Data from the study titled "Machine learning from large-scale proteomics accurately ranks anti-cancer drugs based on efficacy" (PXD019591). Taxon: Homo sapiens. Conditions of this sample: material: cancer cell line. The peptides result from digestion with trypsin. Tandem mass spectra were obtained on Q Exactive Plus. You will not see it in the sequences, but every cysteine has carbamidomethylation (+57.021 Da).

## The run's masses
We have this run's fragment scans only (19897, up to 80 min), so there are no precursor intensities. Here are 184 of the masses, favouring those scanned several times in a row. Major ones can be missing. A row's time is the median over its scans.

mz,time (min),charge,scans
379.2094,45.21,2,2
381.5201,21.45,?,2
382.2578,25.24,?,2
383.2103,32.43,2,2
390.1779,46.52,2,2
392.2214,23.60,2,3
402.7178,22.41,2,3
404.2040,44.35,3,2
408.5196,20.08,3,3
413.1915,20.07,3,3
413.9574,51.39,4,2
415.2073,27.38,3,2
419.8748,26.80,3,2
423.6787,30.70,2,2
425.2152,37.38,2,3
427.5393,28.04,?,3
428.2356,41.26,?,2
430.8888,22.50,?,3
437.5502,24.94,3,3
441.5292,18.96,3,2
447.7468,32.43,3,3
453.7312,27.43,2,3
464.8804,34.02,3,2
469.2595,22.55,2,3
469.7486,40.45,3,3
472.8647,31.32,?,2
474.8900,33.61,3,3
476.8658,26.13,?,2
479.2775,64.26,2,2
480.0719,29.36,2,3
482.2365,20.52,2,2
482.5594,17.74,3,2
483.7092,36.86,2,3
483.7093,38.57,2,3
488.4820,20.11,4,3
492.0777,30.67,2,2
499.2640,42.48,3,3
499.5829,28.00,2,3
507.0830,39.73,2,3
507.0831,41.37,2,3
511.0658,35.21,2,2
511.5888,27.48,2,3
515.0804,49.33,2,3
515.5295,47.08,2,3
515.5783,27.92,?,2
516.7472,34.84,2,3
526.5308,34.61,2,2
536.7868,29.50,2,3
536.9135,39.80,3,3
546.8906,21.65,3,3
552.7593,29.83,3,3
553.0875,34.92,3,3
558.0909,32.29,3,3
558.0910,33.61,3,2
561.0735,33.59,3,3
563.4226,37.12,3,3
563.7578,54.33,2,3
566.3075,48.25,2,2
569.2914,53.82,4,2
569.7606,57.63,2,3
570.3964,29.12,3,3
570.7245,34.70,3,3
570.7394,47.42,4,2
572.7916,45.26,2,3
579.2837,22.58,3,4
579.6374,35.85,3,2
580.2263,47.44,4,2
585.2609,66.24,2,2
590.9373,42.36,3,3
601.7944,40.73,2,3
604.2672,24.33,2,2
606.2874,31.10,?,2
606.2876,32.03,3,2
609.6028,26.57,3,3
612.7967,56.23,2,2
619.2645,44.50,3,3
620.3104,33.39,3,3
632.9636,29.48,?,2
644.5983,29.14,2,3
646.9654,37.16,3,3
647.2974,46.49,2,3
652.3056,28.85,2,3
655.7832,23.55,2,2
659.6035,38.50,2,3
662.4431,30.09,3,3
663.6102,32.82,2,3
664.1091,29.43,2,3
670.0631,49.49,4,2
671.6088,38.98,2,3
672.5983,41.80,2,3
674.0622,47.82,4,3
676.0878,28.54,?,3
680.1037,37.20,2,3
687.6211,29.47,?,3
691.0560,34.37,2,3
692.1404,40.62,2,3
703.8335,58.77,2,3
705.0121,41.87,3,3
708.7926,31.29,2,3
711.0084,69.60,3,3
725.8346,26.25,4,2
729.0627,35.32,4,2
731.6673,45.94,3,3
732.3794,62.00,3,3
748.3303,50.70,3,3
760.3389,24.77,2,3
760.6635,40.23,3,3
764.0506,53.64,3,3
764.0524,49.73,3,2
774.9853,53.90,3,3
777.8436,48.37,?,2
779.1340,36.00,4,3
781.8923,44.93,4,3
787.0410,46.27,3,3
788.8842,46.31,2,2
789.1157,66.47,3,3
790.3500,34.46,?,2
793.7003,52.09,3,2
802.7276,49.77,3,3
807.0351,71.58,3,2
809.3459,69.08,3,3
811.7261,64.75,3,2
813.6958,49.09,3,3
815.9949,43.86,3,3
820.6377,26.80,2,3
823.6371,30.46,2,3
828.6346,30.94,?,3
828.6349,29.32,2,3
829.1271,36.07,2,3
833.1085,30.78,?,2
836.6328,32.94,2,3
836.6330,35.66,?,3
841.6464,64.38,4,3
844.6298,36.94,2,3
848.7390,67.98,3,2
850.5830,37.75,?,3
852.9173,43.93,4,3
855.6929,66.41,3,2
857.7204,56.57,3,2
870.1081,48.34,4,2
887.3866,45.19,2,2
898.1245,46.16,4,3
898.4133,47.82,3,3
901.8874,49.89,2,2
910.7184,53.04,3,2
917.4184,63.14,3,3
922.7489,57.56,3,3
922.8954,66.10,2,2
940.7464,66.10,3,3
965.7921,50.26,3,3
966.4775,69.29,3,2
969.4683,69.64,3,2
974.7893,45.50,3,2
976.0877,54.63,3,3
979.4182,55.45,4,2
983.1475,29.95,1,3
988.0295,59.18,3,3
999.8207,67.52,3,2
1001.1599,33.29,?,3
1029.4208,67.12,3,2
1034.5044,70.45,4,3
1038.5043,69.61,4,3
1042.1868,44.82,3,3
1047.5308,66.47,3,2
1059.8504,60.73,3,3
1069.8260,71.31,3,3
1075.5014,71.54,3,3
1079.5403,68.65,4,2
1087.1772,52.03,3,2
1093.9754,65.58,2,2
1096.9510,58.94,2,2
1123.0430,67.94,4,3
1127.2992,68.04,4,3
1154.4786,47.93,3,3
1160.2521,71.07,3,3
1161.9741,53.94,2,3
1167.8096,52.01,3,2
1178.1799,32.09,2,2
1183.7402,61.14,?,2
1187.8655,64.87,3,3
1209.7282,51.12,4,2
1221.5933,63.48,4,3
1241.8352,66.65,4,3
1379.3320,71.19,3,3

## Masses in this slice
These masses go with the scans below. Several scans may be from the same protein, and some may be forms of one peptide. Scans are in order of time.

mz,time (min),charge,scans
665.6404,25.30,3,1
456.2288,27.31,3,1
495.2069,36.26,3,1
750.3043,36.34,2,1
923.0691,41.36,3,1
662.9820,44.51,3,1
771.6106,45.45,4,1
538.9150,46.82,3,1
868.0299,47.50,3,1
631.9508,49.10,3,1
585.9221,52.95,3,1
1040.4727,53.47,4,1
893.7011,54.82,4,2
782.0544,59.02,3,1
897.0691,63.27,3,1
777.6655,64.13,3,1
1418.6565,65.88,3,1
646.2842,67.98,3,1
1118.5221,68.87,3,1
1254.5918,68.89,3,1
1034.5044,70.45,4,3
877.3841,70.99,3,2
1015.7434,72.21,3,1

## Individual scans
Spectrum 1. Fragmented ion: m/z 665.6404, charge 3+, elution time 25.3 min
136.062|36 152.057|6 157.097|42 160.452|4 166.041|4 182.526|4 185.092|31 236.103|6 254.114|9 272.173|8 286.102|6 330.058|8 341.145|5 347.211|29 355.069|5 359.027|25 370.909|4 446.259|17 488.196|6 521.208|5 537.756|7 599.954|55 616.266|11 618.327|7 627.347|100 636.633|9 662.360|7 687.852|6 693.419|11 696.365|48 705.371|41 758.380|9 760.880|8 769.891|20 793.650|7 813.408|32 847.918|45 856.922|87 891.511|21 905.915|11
Putative IDs:
#1 SPSSESS(+79.97)PQHPTPPARPR: 75%
#2 SPSSES(+79.97)SPQHPTPPARPR: 15%
The peaks do not settle the modification site.
Source protein: Dual specificity mitogen-activated protein kinase kinase 7 (MAP2K7, O14733)
Peak identities (first sequence): a2 = 157.10; b2 = 185.09; b3-H2O = 254.11; y2 = 272.17; b4-H2O = 341.15; y6++ = 347.21; y8++ = 446.26; b5 = 488.20; y11++ = 627.35; y17+++ = 636.63; y6 = 693.42; y13-H3PO4++ = 705.37; y14-H3PO4++ = 769.89; y15-H3PO4++ = 813.41; y16-H3PO4++ = 856.92; y8 = 891.51; y16++ = 905.92

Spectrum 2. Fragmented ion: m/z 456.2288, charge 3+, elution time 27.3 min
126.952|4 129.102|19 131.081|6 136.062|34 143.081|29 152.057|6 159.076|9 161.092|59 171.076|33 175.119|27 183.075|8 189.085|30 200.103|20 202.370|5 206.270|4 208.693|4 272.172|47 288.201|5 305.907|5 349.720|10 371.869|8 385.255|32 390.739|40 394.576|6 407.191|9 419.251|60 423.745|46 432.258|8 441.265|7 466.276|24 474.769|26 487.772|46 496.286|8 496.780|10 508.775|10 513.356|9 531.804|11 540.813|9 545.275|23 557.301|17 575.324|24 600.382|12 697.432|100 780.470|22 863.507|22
Putative IDs:
#1 TSAQTT(+79.97)PSKIPR: 99%
Source protein: Centrosomal protein 43 (CEP43, O95684)
Peak identities: SA-CO internal = 131.08; SA internal = 159.08; a2 = 161.09; b2-H2O = 171.08; y1 = 175.12; b2 = 189.09; AQ internal = 200.10; y2 = 272.17; y3 = 385.26; y7-H3PO4++ = 390.74; y8-H3PO4++ = 441.27; y4 = 513.36; y10-H3PO4++ = 540.81; y9-H2O++ = 545.28; y5 = 600.38; y6 = 697.43; y7-H3PO4 = 780.47

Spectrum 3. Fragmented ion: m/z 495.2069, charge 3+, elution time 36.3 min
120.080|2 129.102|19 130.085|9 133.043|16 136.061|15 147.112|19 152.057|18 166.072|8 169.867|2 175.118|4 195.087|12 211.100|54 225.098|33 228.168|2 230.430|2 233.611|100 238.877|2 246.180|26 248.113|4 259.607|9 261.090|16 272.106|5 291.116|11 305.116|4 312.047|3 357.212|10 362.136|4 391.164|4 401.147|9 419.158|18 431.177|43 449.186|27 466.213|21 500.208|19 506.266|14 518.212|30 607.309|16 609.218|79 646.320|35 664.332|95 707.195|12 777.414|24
Putative IDs:
#1 HGAGS(+79.97)GCLGTMEVK: 99%
Source protein: Partitioning defective 6 homolog beta (PARD6B, Q9BYG5)
Peak identities: y1-H2O = 129.10; y1-NH3 = 130.09; imm. C(cam) = 133.04; y1 = 147.11; b2 = 195.09; b6-H3PO4++ = 225.10; y2-H2O = 228.17; y2 = 246.18; b3-H2O = 248.11; ME internal = 261.09; b7-H3PO4++ = 305.12; y3-H2O = 357.21; TME internal = 362.14; GTME internal = 419.16; b6-H3PO4 = 449.19; y4 = 506.27; y5 = 607.31; b7-H3PO4 = 609.22; y6-H2O = 646.32; y6 = 664.33; b7 = 707.20; y7 = 777.41

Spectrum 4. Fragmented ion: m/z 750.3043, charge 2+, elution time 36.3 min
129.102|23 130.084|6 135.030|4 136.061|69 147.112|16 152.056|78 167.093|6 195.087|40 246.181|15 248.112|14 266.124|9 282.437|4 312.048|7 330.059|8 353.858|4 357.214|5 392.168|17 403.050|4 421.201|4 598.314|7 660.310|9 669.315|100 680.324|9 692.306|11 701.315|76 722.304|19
Relative to scan 3, the neutral mass is about 16.00 Da heavier. Recurring here: that scan's b2, y1 and y2. Moved by the same mass: that scan's y6 to 680.32.
Putative IDs:
#1 HGAGS(+79.97)GCLGTM(+15.99)EVK: 85%
Source protein: Partitioning defective 6 homolog beta (PARD6B, Q9BYG5)
Peak identities: y1-H2O = 129.10; y1-NH3 = 130.08; y1 = 147.11; a2 = 167.09; b2 = 195.09; y2 = 246.18; b3-H2O = 248.11; b3 = 266.12; y3-H2O = 357.21; b5-H3PO4 = 392.17; y6 = 680.32; precursor-H3PO4++ = 701.32; b8-H3PO4 = 722.30

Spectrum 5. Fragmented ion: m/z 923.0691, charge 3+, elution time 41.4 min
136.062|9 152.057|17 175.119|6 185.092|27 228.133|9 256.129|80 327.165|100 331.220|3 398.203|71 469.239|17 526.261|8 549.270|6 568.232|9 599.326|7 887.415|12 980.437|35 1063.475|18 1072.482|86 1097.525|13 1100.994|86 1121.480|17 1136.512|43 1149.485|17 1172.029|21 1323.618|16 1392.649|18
Putative IDs:
#1 (+42.01)-AAAAAAGPSPGSGPGDS(+79.97)PEGPEGEAPERR: 80%
#2 (+42.01)-AAAAAAGPSPGS(+79.97)GPGDSPEGPEGEAPERR: 5%
The peaks do not settle the modification site.
Source protein: Vacuolar protein sorting-associated protein 51 homolog (VPS51, Q9UID3)
Peak identities (first sequence): y1 = 175.12; b2 = 185.09; a3 = 228.13; b3 = 256.13; b4 = 327.17; y2 = 331.22; b5 = 398.20; b6 = 469.24; b7 = 526.26; y10++ = 549.27; y20-H3PO4++ = 980.44; y22-H3PO4++ = 1072.48; y10 = 1097.53; y23-H3PO4++ = 1100.99; y22++ = 1121.48; y24-H3PO4++ = 1136.51; y25-H3PO4++ = 1172.03; y12 = 1323.62; y13-H3PO4 = 1392.65

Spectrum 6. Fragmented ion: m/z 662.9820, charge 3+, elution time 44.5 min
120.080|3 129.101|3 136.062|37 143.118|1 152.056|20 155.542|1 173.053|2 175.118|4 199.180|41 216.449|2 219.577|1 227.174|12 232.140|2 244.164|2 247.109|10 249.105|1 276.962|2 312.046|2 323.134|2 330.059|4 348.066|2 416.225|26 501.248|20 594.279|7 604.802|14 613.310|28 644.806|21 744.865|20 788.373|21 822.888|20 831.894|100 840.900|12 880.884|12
Putative IDs:
#1 LLSSSLTADCSLRS(+79.97)PSGR: 80%
#2 LLSSSLTADCS(+79.97)LRSPSGR: 15%
The peaks do not settle the modification site.
Source protein: N-alpha-acetyltransferase 30 (NAA30, Q147X3)
Peak identities (first sequence): y1 = 175.12; a2 = 199.18; b2 = 227.17; y2 = 232.14; y4 = 416.23; y9-H3PO4++ = 501.25; y11-H3PO4++ = 594.28; y12-H3PO4++ = 644.81; y14-H3PO4++ = 744.87; y15-H3PO4++ = 788.37; y16-H3PO4++ = 831.89; y16++ = 880.88

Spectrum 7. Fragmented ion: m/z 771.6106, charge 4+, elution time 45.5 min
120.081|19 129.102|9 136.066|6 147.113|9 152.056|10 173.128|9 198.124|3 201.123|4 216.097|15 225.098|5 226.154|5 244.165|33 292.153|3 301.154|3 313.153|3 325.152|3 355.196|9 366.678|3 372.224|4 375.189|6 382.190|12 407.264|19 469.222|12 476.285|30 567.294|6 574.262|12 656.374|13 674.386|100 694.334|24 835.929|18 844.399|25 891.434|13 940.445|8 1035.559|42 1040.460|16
Putative IDs: unidentified

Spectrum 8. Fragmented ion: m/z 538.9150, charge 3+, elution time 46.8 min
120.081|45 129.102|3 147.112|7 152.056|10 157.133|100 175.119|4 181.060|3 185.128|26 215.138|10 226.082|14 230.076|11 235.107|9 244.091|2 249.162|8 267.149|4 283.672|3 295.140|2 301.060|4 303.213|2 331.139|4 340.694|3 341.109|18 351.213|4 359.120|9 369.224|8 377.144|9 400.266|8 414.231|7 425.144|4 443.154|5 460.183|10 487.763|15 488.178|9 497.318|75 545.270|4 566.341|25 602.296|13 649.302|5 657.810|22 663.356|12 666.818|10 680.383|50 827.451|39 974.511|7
Putative IDs:
#1 ALENDFFNS(+79.97)PPRK: 99%
Source protein: Putative RRN3-like protein RRN3P2 (RRN3P2, A6NIE6) (or a close relative)
Peak identities: imm. F = 120.08; y1-H2O = 129.10; y1 = 147.11; a2 = 157.13; b2 = 185.13; EN-H2O internal = 226.08; ND internal = 230.08; EN internal = 244.09; y4++ = 249.16; FF-CO internal = 267.15; y5-H3PO4++ = 283.67; FF internal = 295.14; y2 = 303.21; y6-H3PO4++ = 340.69; END-H2O internal = 341.11; PPR internal = 351.21; END internal = 359.12; NDF internal = 377.14; y3 = 400.27; y7-H3PO4++ = 414.23; y8-H3PO4++ = 487.76; y4 = 497.32; y9-H3PO4++ = 545.27; y5-H3PO4 = 566.34; y10-H3PO4++ = 602.30; y11-H3PO4++ = 666.82; y6-H3PO4 = 680.38; y7-H3PO4 = 827.45; y8-H3PO4 = 974.51

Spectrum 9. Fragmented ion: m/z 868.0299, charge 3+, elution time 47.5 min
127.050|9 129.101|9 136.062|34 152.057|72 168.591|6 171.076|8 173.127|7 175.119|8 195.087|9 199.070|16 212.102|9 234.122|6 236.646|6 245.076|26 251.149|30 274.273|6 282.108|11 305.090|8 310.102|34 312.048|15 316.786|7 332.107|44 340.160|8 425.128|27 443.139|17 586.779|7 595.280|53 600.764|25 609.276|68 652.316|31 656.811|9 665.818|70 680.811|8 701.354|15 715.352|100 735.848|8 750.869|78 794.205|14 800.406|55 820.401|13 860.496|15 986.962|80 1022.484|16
Putative IDs:
#1 CGSGPVHISGQHLVAVEEDAES(+79.97)ED: 90%
Source protein: Nucleophosmin (NPM1, P06748)
Peak identities: y2-H2O = 245.08; HI internal = 251.15; b3 = 305.09; y3-H3PO4 = 332.11; b12-NH3++ = 600.76; b12++ = 609.28; b13-H2O++ = 656.81; b13++ = 665.82; b14++ = 715.35; b15++ = 750.87; b16++ = 800.41; b19++ = 986.96; b20++ = 1022.48

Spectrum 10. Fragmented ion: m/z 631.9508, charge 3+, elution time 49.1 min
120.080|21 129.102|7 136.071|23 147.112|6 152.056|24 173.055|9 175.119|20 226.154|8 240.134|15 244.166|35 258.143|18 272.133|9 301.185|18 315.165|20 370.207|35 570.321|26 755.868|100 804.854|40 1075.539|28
Putative IDs: no confident match

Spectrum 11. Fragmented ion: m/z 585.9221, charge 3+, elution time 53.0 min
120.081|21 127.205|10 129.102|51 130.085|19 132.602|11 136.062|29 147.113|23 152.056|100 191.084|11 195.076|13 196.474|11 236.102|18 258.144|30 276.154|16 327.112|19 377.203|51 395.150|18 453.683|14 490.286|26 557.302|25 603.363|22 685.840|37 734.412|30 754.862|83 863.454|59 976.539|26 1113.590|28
Putative IDs:
#1 MSS(+79.97)PCHIEMILTEK: 80%
#2 MS(+79.97)SPCHIEMILTEK: 20%
The peaks do not settle the modification site.
Source protein: Large ribosomal subunit protein uL22 (RPL17, P18621)
Peak identities (first sequence): y1-H2O = 129.10; y1-NH3 = 130.09; y1 = 147.11; a2 = 191.08; y2-H2O = 258.14; y2 = 276.15; y3 = 377.20; PCH internal = 395.15; y4 = 490.29; y9++ = 557.30; y5 = 603.36; y11++ = 685.84; y6 = 734.41; y7 = 863.45; y8 = 976.54; y9 = 1113.59

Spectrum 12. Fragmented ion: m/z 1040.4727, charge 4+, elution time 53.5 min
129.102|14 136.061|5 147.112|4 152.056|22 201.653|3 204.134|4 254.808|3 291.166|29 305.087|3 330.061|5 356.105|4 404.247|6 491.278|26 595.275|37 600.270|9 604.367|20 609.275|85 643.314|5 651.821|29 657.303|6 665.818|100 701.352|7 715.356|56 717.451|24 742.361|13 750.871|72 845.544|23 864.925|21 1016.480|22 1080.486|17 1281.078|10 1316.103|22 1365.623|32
Against scan 9, this peptide measures about 1556.79 Da heavier. The peaks in common include that scan's b3, b12++, b13++, b14++ and b15++.
Putative IDs:
#1 CGSGPVHISGQHLVAVEEDAES(+79.97)EDEEEEDVKLLSISGK: 90%
Source protein: Nucleophosmin (NPM1, P06748)
Peak identities: y1-H2O = 129.10; y1 = 147.11; y2 = 204.13; y3 = 291.17; b3 = 305.09; y4 = 404.25; y5 = 491.28; b12-H2O++ = 600.27; y6 = 604.37; b12++ = 609.28; b13-NH3++ = 657.30; b13++ = 665.82; b14++ = 715.36; y7 = 717.45; b15-NH3++ = 742.36; b15++ = 750.87; y8 = 845.54; b17++ = 864.93; b11 = 1080.49; y23-H3PO4++ = 1281.08

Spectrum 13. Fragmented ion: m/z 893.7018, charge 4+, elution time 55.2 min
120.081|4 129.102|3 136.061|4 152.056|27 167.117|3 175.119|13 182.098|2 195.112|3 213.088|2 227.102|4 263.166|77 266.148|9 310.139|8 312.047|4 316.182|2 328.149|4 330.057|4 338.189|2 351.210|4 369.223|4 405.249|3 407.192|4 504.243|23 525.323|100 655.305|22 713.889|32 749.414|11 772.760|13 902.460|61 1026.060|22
Putative IDs:
#1 KQDAET(+79.97)PPPPDPPAPETLLAPPPLPSTPDPPRR: 60%
Source protein: Proline and serine-rich protein 2 (PROSER2, Q86WR7), if the peptide is right
Peak identities: b2-H2O++ = 120.08; PP-CO internal = 167.12; y1 = 175.12; PP internal = 195.11; PD internal = 213.09; PE internal = 227.10; y4++ = 263.17; PPA internal = 266.15; PPD internal = 310.14; PET internal = 328.15; PPR internal = 351.21; PPPL internal = 405.25; PPPD internal = 407.19; PPPPD internal = 504.24; y4 = 525.32; b6-H3PO4 = 655.31; y13++ = 713.89; y14++ = 749.41; y22+++ = 772.76; y19++ = 1026.06

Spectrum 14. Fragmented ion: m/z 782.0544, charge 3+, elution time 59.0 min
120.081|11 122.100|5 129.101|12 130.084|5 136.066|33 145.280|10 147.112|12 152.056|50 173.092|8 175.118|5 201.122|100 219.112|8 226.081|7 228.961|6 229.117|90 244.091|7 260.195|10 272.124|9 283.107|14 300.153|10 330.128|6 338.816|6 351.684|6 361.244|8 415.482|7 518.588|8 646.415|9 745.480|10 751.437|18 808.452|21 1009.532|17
Putative IDs:
#1 VEAEAMNYEGS(+79.97)PIKVTLATLK: 90%
Source protein: Nucleophosmin (NPM1, P06748)
Peak identities: y1-H2O = 129.10; y1-NH3 = 130.08; y1 = 147.11; AT internal = 173.09; a2 = 201.12; b2 = 229.12; y2 = 260.20; AEA internal = 272.12; b3 = 300.15; EAE internal = 330.13; y3 = 361.24; y6 = 646.42; y7 = 745.48; y14-H3PO4++ = 751.44; y15-H3PO4++ = 808.45; y19-H3PO4++ = 1009.53

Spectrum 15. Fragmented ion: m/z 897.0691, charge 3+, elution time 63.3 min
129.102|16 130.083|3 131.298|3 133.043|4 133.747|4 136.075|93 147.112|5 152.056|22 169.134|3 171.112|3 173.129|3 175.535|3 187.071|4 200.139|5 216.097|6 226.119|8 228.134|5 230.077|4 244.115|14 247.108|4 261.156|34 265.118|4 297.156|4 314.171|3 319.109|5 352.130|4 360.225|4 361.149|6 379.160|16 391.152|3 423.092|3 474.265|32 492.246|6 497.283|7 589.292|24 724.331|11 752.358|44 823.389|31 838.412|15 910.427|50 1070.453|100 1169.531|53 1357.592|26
Putative IDs:
#1 YTNLSYIGEGAYGMVCSAYDNVNK: 99%
Source protein: Mitogen-activated protein kinase 1 (MAPK1, P28482)
Peak identities: y1-H2O = 129.10; imm. C(cam) = 133.04; imm. Y = 136.08; y1 = 147.11; IG internal = 171.11; GE internal = 187.07; NL-CO internal = 200.14; TN internal = 216.10; NL internal = 228.13; DN internal = 230.08; b2-H2O = 247.11; y2 = 261.16; b2 = 265.12; CSA internal = 319.11; YGM internal = 352.13; y3 = 360.23; b3-H2O = 361.15; b3 = 379.16; y4 = 474.27; b4 = 492.25; y5 = 589.29; b6-H2O = 724.33; y6 = 752.36; y7 = 823.39; y8 = 910.43; y9 = 1070.45; b11 = 1169.53; y12 = 1357.59

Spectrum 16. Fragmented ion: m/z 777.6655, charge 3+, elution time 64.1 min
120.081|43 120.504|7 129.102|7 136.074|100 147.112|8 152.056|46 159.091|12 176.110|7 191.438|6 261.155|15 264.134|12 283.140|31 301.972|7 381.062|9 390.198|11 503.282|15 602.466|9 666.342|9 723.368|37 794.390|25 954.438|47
Putative IDs:
#1 SAYPGQITS(+79.97)NMFCAGYLEGGK: 30%
#2 S(+79.97)AYPGQITSNMFCAGYLEGGK: 25%
#3 SAYPGQIT(+79.97)SNMFCAGYLEGGK: 15%
#4 SAY(+79.97)PGQITSNMFCAGYLEGGK: 15%
The peaks do not settle the modification site.
Source protein: Serine protease 1 (PRSS1, P00760, Bos taurus), a common contaminant
Peak identities (first sequence): imm. F = 120.08; y1-H2O = 129.10; imm. Y = 136.07; y1 = 147.11; y3 = 261.16; PGQ internal = 283.14; y4 = 390.20; y5 = 503.28; y6 = 666.34; y7 = 723.37; y8 = 794.39; y9 = 954.44

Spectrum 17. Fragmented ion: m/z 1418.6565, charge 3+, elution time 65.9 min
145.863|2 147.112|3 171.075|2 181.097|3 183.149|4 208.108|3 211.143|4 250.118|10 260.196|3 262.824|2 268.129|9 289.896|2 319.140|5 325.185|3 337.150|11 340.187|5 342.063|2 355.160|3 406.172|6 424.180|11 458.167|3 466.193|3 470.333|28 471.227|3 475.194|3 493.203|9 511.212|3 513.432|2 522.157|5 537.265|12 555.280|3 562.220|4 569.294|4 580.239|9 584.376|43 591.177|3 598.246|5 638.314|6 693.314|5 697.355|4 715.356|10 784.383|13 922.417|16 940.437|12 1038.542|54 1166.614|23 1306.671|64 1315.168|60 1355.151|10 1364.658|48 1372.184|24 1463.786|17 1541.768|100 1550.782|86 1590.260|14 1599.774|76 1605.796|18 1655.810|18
Putative IDs:
#1 SSS(+79.97)PTSSLTQPIEMPTLSSS(+79.97)PTEERPTVGPGQQDNPLLK: 30%
#2 SSS(+79.97)PTSSLTQPIEMPTLS(+79.97)SSPTEERPTVGPGQQDNPLLK: 10%
#3 SS(+79.97)SPTSSLTQPIEMPTLSSS(+79.97)PTEERPTVGPGQQDNPLLK: 10%
#4 SSS(+79.97)PTSSLTQPIEMPTLSS(+79.97)SPTEERPTVGPGQQDNPLLK: 5%
The peaks do not settle the modification site.
Source protein: Lysine-specific demethylase 3B (KDM3B, Q7LBC6), if the peptide is right
Peak identities (first sequence): y1 = 147.11; PI-CO internal = 183.15; PI internal = 211.14; y2 = 260.20; NPL internal = 325.19; PIE internal = 340.19; y4 = 470.33; PIEM internal = 471.23; b5-H2O = 522.16; y5 = 584.38; y19++ = 1038.54; y11 = 1166.61; y25++ = 1364.66; y14 = 1463.79; y29-H3PO4++ = 1550.78; y29++ = 1599.77

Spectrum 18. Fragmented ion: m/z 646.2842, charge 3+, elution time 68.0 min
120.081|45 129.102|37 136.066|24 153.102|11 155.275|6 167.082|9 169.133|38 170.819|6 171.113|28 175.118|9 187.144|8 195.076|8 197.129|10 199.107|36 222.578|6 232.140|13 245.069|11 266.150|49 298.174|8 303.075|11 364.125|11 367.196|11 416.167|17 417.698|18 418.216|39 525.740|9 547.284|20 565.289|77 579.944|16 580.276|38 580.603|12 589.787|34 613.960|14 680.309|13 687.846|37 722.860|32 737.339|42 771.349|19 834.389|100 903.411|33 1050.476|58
Putative IDs:
#1 TPVS(+79.97)PVKFS(+79.97)PGDFWGR: 99%
Source protein: Ribosomal protein S6 kinase beta-1 (RPS6KB1, P23443)
Peak identities: imm. F = 120.08; PV-CO internal = 169.13; a2 = 171.11; y1 = 175.12; PV internal = 197.13; b2 = 199.11; y2 = 232.14; b3 = 298.17; PVS(+79.97) internal = 364.13; b4-H3PO4 = 367.20; y7++ = 417.70; y3 = 418.22; y9-H3PO4++ = 525.74; y4 = 565.29; b11-H3PO4++ = 580.28; y10-H3PO4++ = 589.79; y5 = 680.31; y12-H3PO4++ = 687.85; y6 = 737.34; y13-H3PO4++ = 771.35; y7 = 834.39; y8-H3PO4 = 903.41; y9-H3PO4 = 1050.48

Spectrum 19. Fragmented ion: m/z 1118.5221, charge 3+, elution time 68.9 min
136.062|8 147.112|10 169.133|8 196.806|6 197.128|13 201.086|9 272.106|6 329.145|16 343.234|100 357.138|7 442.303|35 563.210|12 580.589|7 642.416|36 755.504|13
Putative IDs:
#1 AEQIEDINNTGTESASEEGDDS(+79.97)LLITVVPVK: 30%
#2 AEQIEDINNTGTESAS(+79.97)EEGDDSLLITVVPVK: 10%
#3 AEQIEDINNTGTES(+79.97)ASEEGDDSLLITVVPVK: 10%
#4 AEQIEDINNT(+79.97)GTESASEEGDDSLLITVVPVK: 5%
The peaks do not settle the modification site.
Source protein: Nexilin (NEXN, Q0ZGT2), if the peptide is right
Peak identities (first sequence): y1 = 147.11; VP-CO internal = 169.13; VP internal = 197.13; b2 = 201.09; b3 = 329.15; y3 = 343.23; y4 = 442.30; y6 = 642.42; y7 = 755.50

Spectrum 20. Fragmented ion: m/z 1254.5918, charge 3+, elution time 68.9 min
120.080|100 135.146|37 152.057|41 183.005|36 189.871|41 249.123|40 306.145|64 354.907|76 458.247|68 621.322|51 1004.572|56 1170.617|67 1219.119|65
Putative IDs:
#1 SAFTPATATGSS(+79.97)PS(+79.97)PVLGQGEKVEGLQAQALYPWR: 20%
#2 SAFTPATATGS(+79.97)SPS(+79.97)PVLGQGEKVEGLQAQALYPWR: 5%
#3 SAFTPATATGS(+79.97)S(+79.97)PSPVLGQGEKVEGLQAQALYPWR: 5%
The peaks do not settle the modification site.
Source protein: Intersectin-1 (ITSN1, Q15811), if the peptide is right
Peak identities (first sequence): imm. F = 120.08; b3 = 306.15; y3 = 458.25; y4 = 621.32

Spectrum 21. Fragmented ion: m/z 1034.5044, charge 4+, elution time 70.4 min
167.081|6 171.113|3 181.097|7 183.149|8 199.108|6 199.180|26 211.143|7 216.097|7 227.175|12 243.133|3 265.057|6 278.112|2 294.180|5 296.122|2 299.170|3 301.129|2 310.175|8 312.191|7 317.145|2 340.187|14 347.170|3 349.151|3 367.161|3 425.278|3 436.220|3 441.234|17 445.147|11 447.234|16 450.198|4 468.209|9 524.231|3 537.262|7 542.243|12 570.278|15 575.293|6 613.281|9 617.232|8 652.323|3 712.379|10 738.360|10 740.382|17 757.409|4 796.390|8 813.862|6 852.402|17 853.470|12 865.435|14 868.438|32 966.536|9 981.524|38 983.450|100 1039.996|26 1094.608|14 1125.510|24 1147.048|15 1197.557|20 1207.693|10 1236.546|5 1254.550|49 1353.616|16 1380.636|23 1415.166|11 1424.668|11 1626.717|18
Putative IDs:
#1 IIPTLEEGLQLPS(+79.97)PTATSQLPLESDAVECLNYQHYK: 70%
#2 IIPTLEEGLQLPSPTATS(+79.97)QLPLESDAVECLNYQHYK: 10%
#3 IIPTLEEGLQLPSPTAT(+79.97)SQLPLESDAVECLNYQHYK: 10%
#4 IIPTLEEGLQLPSPT(+79.97)ATSQLPLESDAVECLNYQHYK: 10%
The peaks do not settle the modification site.
Source protein: Heterogeneous nuclear ribonucleoprotein K (HNRNPK, P61978)
Peak identities (first sequence): GL internal = 171.11; PT-H2O internal = 181.10; IP-CO internal = 183.15; PT internal = 199.11; a2 = 199.18; IP internal = 211.14; SQ internal = 216.10; b2 = 227.18; LE internal = 243.13; PS(+79.97) internal = 265.06; NY internal = 278.11; IPT-H2O internal = 294.18; GLQ internal = 299.17; HY internal = 301.13; y2 = 310.18; IPT internal = 312.19; TSQ internal = 317.15; PLE internal = 340.19; b4 = 425.28; PTLE internal = 441.23; y3 = 447.23; PLESD internal = 542.24; PTLEE internal = 570.28; y4 = 575.29; PLESDA internal = 613.28; y5 = 738.36; y13++ = 813.86; y6 = 852.40; b8 = 853.47; b9 = 966.54; y16++ = 983.45; y17++ = 1040.00; b10 = 1094.61; y8 = 1125.51; b11 = 1207.69; y9-H2O = 1236.55; y9 = 1254.55; y10 = 1353.62; y11 = 1424.67; y13 = 1626.72

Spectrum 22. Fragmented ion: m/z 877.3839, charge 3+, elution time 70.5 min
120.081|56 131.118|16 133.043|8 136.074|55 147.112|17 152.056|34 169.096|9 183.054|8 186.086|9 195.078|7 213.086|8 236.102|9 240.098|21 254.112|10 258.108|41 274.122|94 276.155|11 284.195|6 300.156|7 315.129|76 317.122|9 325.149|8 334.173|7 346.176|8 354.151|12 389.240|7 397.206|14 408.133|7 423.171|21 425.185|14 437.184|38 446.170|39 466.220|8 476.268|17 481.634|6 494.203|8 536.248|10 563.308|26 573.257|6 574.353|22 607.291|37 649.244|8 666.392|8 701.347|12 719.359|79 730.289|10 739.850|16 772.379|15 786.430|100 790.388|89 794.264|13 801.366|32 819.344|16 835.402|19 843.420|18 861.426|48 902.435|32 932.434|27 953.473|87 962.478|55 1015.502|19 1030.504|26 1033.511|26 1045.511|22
Putative IDs:
#1 LCYVALDFEQEMATAASS(+79.97)SSLEK: 55%
#2 LCYVALDFEQEMATAAS(+79.97)SSSLEK: 45%
The peaks do not settle the modification site.
Source protein: Actin, cytoplasmic 2 (ACTG1, P63261) (or a close relative)
Peak identities (first sequence): imm. F = 120.08; imm. C(cam) = 133.04; imm. Y = 136.07; y1 = 147.11; EQ-H2O internal = 240.10; EQ internal = 258.11; b2 = 274.12; y2 = 276.16; VAL internal = 284.20; ALD internal = 300.16; YVA internal = 334.17; y3 = 389.24; CYV internal = 423.17; b3 = 437.18; y4 = 476.27; CYVA internal = 494.20; b4 = 536.25; y5 = 563.31; b5 = 607.29; y7-H3PO4 = 719.36; y8-H3PO4 = 790.39; b7 = 835.40; y9-H3PO4 = 861.43; y10-H3PO4 = 962.48; y11-H3PO4 = 1033.51

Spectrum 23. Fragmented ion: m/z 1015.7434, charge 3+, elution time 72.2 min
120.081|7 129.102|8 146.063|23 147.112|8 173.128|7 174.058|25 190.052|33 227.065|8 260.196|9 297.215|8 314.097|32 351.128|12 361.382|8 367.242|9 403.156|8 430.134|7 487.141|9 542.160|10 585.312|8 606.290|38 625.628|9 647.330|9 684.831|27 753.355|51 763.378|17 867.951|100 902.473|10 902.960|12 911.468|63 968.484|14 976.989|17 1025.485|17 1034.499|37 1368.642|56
Putative IDs:
#1 (+42.01)-MEDS(+79.97)M(+15.99)DMDMSPLRPQNYLFGCELK: 40%
#2 (+42.01)-MEDS(+79.97)MDM(+15.99)DMSPLRPQNYLFGCELK: 35%
#3 (+42.01)-M(+15.99)EDS(+79.97)MDMDMSPLRPQNYLFGCELK: 15%
The peaks do not settle the modification site.
Source protein: Nucleophosmin (NPM1, P06748)
Peak identities (first sequence): imm. F = 120.08; y1-H2O = 129.10; a1 = 146.06; y1 = 147.11; b1 = 174.06; y2 = 260.20; PLR internal = 367.24; b4-H3PO4 = 487.14; y5 = 606.29; y11++ = 684.83; y6 = 753.36; PQNYLF internal = 763.38; y14++ = 867.95; y15-NH3++ = 902.96; y15++ = 911.47; y16-NH3++ = 968.48; y16++ = 976.99; y17-H2O++ = 1025.49; y17++ = 1034.50; y11 = 1368.64

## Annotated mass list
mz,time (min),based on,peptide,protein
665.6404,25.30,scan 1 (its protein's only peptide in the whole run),SPSSESS(+79.97)PQHPTPPARPR (site uncertain),MAP2K7 (rests on one peptide)
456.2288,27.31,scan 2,TSAQTT(+79.97)PSKIPR,CEP43
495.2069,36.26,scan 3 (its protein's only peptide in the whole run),HGAGS(+79.97)GCLGTMEVK,PARD6B (rests on one peptide)
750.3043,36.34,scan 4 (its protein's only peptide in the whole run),HGAGS(+79.97)GCLGTM(+15.99)EVK,PARD6B (rests on one peptide)
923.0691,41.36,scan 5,(+42.01)-AAAAAAGPSPGSGPGDS(+79.97)PEGPEGEAPERR (site uncertain),VPS51
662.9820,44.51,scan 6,LLSSSLTADCSLRS(+79.97)PSGR (site uncertain),NAA30
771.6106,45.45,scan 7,unknown,-
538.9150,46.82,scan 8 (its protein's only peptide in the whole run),ALENDFFNS(+79.97)PPRK,RRN3P2 (or a close relative) (rests on one peptide)
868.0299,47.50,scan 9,CGSGPVHISGQHLVAVEEDAES(+79.97)ED,NPM1
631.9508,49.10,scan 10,unknown,-
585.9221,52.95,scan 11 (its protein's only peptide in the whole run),MSS(+79.97)PCHIEMILTEK (site uncertain),RPL17 (rests on one peptide)
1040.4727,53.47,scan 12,CGSGPVHISGQHLVAVEEDAES(+79.97)EDEEEEDVKLLSISGK,NPM1
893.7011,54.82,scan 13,KQDAET(+79.97)PPPPDPPAPETLLAPPPLPSTPDPPRR (uncertain),"PROSER2, if the peptide is right"
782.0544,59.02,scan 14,VEAEAMNYEGS(+79.97)PIKVTLATLK,NPM1
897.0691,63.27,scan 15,YTNLSYIGEGAYGMVCSAYDNVNK,MAPK1
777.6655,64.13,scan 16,SAYPGQITS(+79.97)NMFCAGYLEGGK (site uncertain),"PRSS1 of Bos taurus, a contaminant"
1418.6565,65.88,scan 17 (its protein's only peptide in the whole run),SSS(+79.97)PTSSLTQPIEMPTLSSS(+79.97)PTEERPTVGPGQQDNPLLK (only a guess),"KDM3B, if the peptide is right (rests on one peptide)"
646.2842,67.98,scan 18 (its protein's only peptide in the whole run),TPVS(+79.97)PVKFS(+79.97)PGDFWGR,RPS6KB1 (rests on one peptide)
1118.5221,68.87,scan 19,AEQIEDINNTGTESASEEGDDS(+79.97)LLITVVPVK (only a guess),"NEXN, if the peptide is right"
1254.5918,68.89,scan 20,SAFTPATATGSS(+79.97)PS(+79.97)PVLGQGEKVEGLQAQALYPWR (only a guess),"ITSN1, if the peptide is right"
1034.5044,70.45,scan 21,IIPTLEEGLQLPS(+79.97)PTATSQLPLESDAVECLNYQHYK (site uncertain),HNRNPK
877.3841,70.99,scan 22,LCYVALDFEQEMATAASS(+79.97)SSLEK (site uncertain),ACTG1 (or a close relative)
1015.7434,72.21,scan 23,(+42.01)-MEDS(+79.97)M(+15.99)DMDMSPLRPQNYLFGCELK (site uncertain),NPM1

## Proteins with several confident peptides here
- Scans 9, 12, 14 and 23: 4 peptides of Nucleophosmin (NPM1, P06748). These scans cover residues 1-24, 60-80 and 104-141 of its 294 residues.